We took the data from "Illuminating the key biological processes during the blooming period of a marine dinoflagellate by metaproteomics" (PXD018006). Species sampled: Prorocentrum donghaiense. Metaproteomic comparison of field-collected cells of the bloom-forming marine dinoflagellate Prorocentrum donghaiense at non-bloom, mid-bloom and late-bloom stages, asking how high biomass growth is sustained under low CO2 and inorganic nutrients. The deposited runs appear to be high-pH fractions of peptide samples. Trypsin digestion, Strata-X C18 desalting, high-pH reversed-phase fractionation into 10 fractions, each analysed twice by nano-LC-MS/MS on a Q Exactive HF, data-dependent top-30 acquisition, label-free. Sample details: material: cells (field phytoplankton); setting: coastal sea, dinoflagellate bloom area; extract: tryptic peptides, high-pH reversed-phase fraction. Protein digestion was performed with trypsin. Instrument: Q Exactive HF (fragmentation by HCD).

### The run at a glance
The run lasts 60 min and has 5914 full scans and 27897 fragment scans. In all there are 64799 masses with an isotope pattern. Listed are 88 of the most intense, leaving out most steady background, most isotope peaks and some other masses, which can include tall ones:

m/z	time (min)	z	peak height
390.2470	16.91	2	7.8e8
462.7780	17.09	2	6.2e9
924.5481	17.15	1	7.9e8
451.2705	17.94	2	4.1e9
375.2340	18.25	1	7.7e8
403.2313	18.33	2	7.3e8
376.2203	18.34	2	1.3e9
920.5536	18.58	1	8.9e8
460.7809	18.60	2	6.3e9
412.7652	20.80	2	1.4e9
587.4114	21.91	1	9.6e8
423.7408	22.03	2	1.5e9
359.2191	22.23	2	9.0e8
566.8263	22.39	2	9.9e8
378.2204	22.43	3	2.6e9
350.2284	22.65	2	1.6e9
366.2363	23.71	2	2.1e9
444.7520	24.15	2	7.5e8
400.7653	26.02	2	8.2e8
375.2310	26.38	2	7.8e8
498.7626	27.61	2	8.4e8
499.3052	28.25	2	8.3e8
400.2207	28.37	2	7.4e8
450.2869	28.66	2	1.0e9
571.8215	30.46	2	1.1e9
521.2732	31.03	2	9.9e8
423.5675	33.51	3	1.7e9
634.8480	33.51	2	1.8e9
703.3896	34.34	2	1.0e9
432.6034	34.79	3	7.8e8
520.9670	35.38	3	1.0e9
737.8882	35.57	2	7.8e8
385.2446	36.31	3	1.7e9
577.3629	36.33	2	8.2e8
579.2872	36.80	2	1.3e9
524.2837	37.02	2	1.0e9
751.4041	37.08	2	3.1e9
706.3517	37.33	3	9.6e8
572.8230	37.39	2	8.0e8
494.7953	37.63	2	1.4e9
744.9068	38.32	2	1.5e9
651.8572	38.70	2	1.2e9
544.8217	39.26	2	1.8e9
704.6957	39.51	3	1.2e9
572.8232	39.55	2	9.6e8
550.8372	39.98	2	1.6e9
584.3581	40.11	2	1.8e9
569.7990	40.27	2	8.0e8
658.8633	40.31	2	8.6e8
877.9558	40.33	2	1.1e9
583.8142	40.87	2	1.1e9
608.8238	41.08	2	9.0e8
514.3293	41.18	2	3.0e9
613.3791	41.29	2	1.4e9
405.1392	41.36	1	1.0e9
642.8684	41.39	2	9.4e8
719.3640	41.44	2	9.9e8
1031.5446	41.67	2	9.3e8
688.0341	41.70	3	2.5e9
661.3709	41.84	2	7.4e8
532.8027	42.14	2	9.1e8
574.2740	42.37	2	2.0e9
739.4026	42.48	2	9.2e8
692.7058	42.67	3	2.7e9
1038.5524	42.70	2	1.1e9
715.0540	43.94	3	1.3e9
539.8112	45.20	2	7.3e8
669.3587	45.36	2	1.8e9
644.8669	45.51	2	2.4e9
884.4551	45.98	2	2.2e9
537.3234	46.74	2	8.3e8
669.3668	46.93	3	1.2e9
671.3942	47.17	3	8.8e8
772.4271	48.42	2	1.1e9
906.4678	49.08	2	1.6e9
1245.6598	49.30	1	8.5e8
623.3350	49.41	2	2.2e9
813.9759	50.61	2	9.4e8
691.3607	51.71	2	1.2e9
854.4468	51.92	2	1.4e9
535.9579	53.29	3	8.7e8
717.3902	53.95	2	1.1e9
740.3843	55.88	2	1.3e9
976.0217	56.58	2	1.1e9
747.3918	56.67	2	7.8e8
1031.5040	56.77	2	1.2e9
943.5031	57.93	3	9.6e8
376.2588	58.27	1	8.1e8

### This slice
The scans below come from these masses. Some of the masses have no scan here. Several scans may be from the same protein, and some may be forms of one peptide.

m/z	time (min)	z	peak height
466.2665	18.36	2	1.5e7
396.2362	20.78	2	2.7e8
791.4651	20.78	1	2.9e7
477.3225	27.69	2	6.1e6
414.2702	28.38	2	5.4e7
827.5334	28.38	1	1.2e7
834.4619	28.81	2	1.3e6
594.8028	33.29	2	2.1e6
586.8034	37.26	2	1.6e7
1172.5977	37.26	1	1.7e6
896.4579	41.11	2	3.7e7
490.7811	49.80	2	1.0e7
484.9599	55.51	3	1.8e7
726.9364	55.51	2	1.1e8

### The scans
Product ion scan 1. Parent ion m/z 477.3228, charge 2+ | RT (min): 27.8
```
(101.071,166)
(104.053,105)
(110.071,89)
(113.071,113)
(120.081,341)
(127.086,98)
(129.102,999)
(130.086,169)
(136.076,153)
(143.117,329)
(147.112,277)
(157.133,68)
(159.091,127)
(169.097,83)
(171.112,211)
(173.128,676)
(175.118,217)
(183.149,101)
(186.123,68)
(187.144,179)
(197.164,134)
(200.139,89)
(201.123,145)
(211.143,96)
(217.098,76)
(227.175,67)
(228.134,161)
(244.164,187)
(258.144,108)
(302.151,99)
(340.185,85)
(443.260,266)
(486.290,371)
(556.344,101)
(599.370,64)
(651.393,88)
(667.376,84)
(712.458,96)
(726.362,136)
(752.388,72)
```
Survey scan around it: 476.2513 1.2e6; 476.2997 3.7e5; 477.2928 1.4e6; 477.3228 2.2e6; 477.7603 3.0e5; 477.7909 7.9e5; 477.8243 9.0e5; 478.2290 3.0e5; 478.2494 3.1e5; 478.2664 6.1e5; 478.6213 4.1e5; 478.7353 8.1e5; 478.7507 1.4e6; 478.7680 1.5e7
Fragment ions: 129.102: y1-18 | 130.086: y1-17 | 147.112: y1 | 258.144: y2-18 | 486.290: y4 | 599.370: y5 | 712.458: y6
Proposed peptides:
- KIIIPIEK - high

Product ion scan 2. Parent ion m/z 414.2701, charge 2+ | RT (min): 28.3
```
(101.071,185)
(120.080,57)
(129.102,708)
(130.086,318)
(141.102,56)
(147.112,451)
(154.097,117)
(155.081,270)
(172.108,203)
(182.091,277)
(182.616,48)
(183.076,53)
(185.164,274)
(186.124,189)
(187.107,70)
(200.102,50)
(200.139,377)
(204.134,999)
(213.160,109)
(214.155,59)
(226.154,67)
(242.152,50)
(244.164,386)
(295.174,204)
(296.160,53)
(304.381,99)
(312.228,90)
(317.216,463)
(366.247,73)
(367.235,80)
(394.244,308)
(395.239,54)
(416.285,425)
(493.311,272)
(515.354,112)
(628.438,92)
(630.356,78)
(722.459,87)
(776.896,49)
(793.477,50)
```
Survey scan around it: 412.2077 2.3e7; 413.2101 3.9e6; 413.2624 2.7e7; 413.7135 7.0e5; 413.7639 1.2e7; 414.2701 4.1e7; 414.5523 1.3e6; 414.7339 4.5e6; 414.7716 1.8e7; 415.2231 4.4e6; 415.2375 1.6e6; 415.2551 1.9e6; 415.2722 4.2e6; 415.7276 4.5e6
Fragment ions: 101.071: a1 | 129.102: y1-18 | 130.086: y1-17 | 147.112: y1 | 172.108: a2 | 182.091: b2-18 | 183.076: b2-17 | 185.164: internal LV-28 | 186.124: y2-18 | 187.107: y2-17 | 200.102: b2 | 204.134: y2 | 213.160: internal LV | 295.174: b3-18 | 296.160: b3-17 | 312.228: internal LVV | 317.216: y3 | 394.244: b4-18 | 416.285: y4 | 493.311: b5-18 | 515.354: y5 | 628.438: y6
Proposed peptides:
- QALVVLGK - high

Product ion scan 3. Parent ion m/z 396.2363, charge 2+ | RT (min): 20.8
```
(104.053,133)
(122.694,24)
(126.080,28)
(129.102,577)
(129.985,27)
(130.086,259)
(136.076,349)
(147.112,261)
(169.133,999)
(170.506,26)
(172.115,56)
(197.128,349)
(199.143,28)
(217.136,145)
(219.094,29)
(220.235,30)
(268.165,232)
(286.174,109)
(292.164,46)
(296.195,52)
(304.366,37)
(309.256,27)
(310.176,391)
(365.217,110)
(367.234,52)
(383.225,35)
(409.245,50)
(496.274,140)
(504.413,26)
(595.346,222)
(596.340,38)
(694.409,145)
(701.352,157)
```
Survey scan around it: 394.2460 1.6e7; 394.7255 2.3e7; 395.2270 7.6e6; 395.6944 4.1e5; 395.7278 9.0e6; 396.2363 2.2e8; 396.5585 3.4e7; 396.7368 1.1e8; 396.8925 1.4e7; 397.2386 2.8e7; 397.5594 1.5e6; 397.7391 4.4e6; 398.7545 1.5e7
Fragment ions: 129.102: y1-18 | 130.086: y1-17 | 136.076: imm. Y | 147.112: y1 | 169.133: a2 | 197.128: b2 | 199.143: internal VV | 268.165: internal VVS-18 | 286.174: internal VVS | 292.164: y2-18 | 296.195: b3 | 310.176: y2 | 365.217: b4-18 | 383.225: b4 | 409.245: y3 | 496.274: y4 | 595.346: y5 | 694.409: y6
Proposed peptides:
- PVVSVYK - high

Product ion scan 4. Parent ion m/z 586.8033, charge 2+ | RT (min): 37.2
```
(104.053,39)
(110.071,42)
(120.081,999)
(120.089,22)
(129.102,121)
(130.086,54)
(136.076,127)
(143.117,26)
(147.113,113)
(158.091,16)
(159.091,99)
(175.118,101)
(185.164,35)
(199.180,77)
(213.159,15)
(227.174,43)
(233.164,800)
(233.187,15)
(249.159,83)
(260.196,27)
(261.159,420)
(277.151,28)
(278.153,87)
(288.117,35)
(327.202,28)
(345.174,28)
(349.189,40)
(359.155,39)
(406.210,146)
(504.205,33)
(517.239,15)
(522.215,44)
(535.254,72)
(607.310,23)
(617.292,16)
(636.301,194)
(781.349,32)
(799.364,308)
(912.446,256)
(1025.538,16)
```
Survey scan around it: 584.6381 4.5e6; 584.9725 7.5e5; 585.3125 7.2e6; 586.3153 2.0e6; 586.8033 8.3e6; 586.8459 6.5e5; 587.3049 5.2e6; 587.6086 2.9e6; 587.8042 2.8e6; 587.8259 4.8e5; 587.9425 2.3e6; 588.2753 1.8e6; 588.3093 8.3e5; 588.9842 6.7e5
Fragment ions: 104.053: imm. M | 120.081: imm. F | 129.102: y1-18 | 130.086: y1-17 | 136.076: imm. Y | 147.113: y1 | 199.180: internal LI-28 | 227.174: internal LI | 233.164: a2 | 261.159: b2 | 278.153: y2 | 288.117: internal TEG | 349.189: y3 | 359.155: internal TEGA | 406.210: y4 | 517.239: y5-18 | 535.254: y5 | 636.301: y6 | 781.349: y7-18 | 799.364: y7 | 912.446: y8 | 1025.538: y9
Proposed peptides:
- FLIYTEGAMK - high

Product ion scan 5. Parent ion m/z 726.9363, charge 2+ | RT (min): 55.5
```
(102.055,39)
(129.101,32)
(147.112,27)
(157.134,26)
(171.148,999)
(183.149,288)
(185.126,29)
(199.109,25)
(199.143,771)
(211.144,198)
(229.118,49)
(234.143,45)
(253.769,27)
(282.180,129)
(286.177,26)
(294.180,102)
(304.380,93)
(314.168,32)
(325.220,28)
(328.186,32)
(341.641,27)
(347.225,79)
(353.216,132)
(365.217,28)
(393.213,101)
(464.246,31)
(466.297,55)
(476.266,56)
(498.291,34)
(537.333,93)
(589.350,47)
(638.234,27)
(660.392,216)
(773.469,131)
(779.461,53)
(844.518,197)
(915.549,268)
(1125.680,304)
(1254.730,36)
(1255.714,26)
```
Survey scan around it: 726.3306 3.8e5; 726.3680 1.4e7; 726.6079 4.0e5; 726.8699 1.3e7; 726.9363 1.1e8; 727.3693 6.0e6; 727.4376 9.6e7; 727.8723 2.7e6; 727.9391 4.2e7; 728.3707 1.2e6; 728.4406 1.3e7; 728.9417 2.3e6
Fragment ions: 102.055: imm. E | 129.101: y1-18 | 147.112: y1 | 157.134: internal LA-28 | 171.148: a2 | 183.149: internal PL-28 | 185.126: internal LA | 199.143: b2 | 211.144: internal PL | 229.118: internal VE | 234.143: y2 | 282.180: internal PLA | 314.168: internal ALE | 328.186: b3 | 347.225: y3 | 353.216: internal PLAA | 466.297: internal PLAAI | 476.266: y4 | 537.333: internal PLAAIA | 589.350: y5 | 660.392: y6 | 773.469: y7 | 844.518: y8 | 915.549: y9 | 1125.680: y11 | 1254.730: y12
Proposed peptides:
- VVEPLAAIALELSK - high

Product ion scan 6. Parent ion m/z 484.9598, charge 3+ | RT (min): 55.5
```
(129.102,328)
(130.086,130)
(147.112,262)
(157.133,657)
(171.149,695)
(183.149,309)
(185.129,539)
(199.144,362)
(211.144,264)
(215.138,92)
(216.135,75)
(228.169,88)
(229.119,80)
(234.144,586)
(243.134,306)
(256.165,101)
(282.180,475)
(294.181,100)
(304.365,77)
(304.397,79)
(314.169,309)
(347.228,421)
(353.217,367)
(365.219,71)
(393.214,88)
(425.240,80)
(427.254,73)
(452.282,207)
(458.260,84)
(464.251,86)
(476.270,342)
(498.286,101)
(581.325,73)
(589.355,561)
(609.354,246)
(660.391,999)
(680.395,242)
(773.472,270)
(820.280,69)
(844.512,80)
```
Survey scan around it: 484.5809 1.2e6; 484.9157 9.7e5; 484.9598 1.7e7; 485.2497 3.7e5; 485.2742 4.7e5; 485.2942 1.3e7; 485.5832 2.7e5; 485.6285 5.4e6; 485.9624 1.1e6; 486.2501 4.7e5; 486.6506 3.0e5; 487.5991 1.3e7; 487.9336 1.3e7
The same neutral mass as scan 5, at another charge and at about the same time. Recurring here: scan 5's y1, y2, y3, y4, y5, y6, y7 and y8.
Fragment ions: 129.102: y1-18 | 130.086: y1-17 | 147.112: y1 | 157.133: internal LA-28 | 171.149: a2 | 183.149: internal PL-28 | 185.129: internal LA | 199.144: b2 | 211.144: internal PL | 215.138: internal LE-28 | 216.135: y2-18 | 229.119: internal VE | 234.144: y2 | 243.134: internal LE | 256.165: internal LAA | 282.180: internal PLA | 314.169: internal ALE | 347.228: y3 | 353.217: internal PLAA | 425.240: b4 | 427.254: internal IALE | 458.260: y4-18 | 476.270: y4 | 589.355: y5 | 609.354: b6 | 660.391: y6 | 680.395: b7 | 773.472: y7 | 844.512: y8
Proposed peptides:
- VVEPLAAIALELSK - high

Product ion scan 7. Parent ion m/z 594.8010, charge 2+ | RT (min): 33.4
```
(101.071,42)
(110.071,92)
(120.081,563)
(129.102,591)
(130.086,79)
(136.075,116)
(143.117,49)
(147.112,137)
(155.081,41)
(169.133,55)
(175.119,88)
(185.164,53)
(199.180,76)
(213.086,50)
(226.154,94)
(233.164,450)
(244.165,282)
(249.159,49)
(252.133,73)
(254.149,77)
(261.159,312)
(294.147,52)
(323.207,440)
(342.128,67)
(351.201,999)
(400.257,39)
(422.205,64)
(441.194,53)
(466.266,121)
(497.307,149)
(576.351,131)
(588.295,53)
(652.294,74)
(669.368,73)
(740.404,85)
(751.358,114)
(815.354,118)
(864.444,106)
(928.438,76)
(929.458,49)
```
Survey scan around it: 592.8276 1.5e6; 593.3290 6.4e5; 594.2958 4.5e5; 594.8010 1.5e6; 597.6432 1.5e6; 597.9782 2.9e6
Compared with scan 4, this peptide measures about 16.00 Da heavier. The peaks in common include scan 4's b2 and y1. Moved by the same mass: scan 4's y2 to 294.147, y4 to 422.205, y6 to 652.294, y7 to 815.354, y8 to 928.438.
Fragment ions: 120.081: imm. F | 129.102: y1-18 | 130.086: y1-17 | 136.075: imm. Y | 147.112: y1 | 233.164: a2 | 261.159: b2 | 294.147: y2 | 422.205: y4 | 588.295: y6-64 | 652.294: y6 | 751.358: y7-64 | 815.354: y7 | 864.444: y8-64 | 928.438: y8
Proposed peptides:
- FLIYTEGAM[Oxidation]K - high

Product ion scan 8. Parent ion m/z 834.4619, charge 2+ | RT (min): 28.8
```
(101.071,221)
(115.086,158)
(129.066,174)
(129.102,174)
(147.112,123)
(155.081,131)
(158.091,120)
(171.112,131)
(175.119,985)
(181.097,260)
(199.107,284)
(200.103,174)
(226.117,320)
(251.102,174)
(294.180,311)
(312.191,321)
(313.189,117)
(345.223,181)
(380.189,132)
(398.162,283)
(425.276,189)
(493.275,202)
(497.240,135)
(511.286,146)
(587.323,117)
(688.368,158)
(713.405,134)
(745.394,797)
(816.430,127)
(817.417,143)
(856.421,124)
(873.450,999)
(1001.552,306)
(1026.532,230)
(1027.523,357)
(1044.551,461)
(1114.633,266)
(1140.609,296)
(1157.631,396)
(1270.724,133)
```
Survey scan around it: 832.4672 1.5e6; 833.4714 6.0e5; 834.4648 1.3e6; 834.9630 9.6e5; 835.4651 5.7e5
Fragment ions: 101.071: a2 | 129.066: b2 | 158.091: y1-17 | 171.112: internal AV | 175.119: y1 | 181.097: internal PT-18 | 199.107: internal PT | 200.103: b3 | 294.180: internal PTI-18 | 312.191: internal PTI | 345.223: y3 | 380.189: b5-18 | 425.276: internal PTIL | 493.275: b6-18 | 511.286: b6 | 587.323: y5 | 688.368: y6 | 745.394: y7 | 856.421: y8-17 | 873.450: y8 | 1026.532: y9-18 | 1027.523: y9-17 | 1044.551: y9 | 1140.609: y10-17 | 1157.631: y10 | 1270.724: y11
Proposed peptides:
- GAAPTILK[Carbamyl]QGTNQAVR - fairly high

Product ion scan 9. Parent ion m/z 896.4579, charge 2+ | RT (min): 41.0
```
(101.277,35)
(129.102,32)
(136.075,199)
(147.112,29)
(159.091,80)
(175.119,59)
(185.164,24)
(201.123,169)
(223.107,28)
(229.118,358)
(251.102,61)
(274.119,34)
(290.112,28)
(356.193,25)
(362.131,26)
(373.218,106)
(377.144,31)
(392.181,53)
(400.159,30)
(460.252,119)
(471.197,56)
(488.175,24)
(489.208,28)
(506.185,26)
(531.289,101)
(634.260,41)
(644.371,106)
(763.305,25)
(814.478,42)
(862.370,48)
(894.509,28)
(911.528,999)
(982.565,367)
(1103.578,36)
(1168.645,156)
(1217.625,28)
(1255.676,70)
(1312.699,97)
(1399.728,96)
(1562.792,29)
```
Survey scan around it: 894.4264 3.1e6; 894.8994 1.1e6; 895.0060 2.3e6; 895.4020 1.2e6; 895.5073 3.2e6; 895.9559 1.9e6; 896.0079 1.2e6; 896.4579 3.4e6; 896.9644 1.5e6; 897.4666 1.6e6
Fragment ions: 136.075: imm. Y | 159.091: imm. W | 175.119: y1 | 201.123: a2 | 223.107: internal YS-28 | 229.118: b2 | 251.102: internal YS | 274.119: internal SW | 356.193: y3-17 | 373.218: y3 | 392.181: b3 | 460.252: y4 | 531.289: y5 | 644.371: y6 | 814.478: y8 | 862.370: b8-18 | 894.509: y9-17 | 911.528: y9 | 982.565: y10 | 1168.645: y11 | 1255.676: y12 | 1312.699: y13 | 1399.728: y14 | 1562.792: y15
Proposed peptides:
- VQ[Deamidated]YSGSWAPGLLASPTR at M+1 - fairly high

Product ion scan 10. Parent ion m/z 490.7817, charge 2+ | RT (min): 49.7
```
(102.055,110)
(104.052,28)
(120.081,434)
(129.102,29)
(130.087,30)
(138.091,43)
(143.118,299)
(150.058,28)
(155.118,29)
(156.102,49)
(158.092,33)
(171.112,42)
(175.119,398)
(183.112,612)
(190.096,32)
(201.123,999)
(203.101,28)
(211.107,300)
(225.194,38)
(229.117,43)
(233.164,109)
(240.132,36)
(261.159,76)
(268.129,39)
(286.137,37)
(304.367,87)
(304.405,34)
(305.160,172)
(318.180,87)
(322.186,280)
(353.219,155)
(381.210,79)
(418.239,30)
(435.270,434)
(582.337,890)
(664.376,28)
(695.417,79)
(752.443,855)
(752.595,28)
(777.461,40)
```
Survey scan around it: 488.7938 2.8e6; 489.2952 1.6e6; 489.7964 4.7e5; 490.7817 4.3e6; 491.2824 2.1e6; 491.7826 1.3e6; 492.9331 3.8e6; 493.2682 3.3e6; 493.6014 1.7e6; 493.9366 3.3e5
Fragment ions: 102.055: a1 | 120.081: imm. F | 143.118: internal GL-28 | 158.092: y1-17 | 171.112: internal GL | 175.119: y1 | 201.123: a2 | 211.107: b2-18 | 229.117: b2 | 233.164: internal LF-28 | 261.159: internal LF | 268.129: b3-18 | 286.137: b3 | 305.160: y2-17 | 318.180: internal GLF | 322.186: y2 | 381.210: b4-18 | 418.239: y3-17 | 435.270: y3 | 582.337: y4 | 695.417: y5 | 752.443: y6
Proposed peptides:
- EVGLFLFR - fairly high

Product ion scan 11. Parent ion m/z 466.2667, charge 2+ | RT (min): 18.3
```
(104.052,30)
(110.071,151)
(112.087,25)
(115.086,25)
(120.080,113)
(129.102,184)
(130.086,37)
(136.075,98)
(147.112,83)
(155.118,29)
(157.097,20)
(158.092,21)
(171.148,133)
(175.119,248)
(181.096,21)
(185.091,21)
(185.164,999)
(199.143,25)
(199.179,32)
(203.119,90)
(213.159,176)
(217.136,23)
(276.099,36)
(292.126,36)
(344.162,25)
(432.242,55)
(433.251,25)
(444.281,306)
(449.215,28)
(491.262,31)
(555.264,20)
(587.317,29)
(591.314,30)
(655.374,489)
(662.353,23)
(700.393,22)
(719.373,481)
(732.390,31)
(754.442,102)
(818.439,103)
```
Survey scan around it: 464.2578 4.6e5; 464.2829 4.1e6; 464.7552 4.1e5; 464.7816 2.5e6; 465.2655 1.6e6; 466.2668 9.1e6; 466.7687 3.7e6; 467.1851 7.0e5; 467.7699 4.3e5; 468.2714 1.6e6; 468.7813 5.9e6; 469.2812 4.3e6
Fragment ions: 104.052: imm. M | 129.102: y1-18 | 130.086: y1-17 | 147.112: y1 | 157.097: internal VG | 185.091: internal PS | 185.164: a2 | 213.159: b2 | 276.099: internal GAM[Oxidation] | 444.281: y4 | 591.314: y5 | 655.374: y7-64 | 662.353: y6 | 719.373: y7 | 754.442: y8-64 | 818.439: y8
Proposed peptides:
- IVGAM[Oxidation]PSIK - fairly high

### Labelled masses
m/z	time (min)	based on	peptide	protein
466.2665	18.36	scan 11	IVGAM[Oxidation]PSIK	Phosphoglycerate kinase (A0ABN9RH77)
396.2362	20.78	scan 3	PVVSVYK	Large ribosomal subunit protein uL4 C-terminal domain-containing protein (A0ABN9R6W0)
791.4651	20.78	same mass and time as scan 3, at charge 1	PVVSVYK	Large ribosomal subunit protein uL4 C-terminal domain-containing protein (A0ABN9R6W0)
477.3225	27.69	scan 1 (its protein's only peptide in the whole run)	KIIIPIEK	Branchpoint-bridging protein (A0ABN9W5B5) (rests on one peptide)
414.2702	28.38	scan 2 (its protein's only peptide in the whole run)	QALVVLGK	Mei2-like C-terminal RNA recognition motif domain-containing protein (A0ABN9W2J1) (rests on one peptide)
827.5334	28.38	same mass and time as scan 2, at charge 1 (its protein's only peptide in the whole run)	QALVVLGK	Mei2-like C-terminal RNA recognition motif domain-containing protein (A0ABN9W2J1) (rests on one peptide)
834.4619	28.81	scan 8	GAAPTILK[Carbamyl]QGTNQAVR	Uncharacterized protein (A0ABN9QTS4)
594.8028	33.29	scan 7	FLIYTEGAM[Oxidation]K	a variant or close relative of Large ribosomal subunit protein uL4 C-terminal domain-containing protein (A0ABN9R6W0)
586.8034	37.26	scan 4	FLIYTEGAMK	a variant or close relative of Large ribosomal subunit protein uL4 C-terminal domain-containing protein (A0ABN9R6W0)
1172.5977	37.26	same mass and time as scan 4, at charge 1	FLIYTEGAMK	a variant or close relative of Large ribosomal subunit protein uL4 C-terminal domain-containing protein (A0ABN9R6W0)
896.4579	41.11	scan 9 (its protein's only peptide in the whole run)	VQ[Deamidated]YSGSWAPGLLASPTR at M+1	Plastid lipid-associated protein/fibrillin conserved domain-containing protein (A0ABN9WA17) (rests on one peptide)
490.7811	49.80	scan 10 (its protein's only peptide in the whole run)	EVGLFLFR	Golgi apparatus protein 1 (A0ABN9R5X8) (rests on one peptide)
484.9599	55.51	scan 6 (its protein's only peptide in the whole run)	VVEPLAAIALELSK	Uncharacterized protein (A0ABN9TLZ2) (rests on one peptide)
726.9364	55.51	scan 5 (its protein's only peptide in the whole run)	VVEPLAAIALELSK	Uncharacterized protein (A0ABN9TLZ2) (rests on one peptide)

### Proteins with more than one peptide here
- Scans 3, 4 and 7: 2 peptides of Large ribosomal subunit protein uL4 C-terminal domain-containing protein (PCOR1329_LOCUS18157, A0ABN9R6W0, Prorocentrum cordatum) or of its close relatives.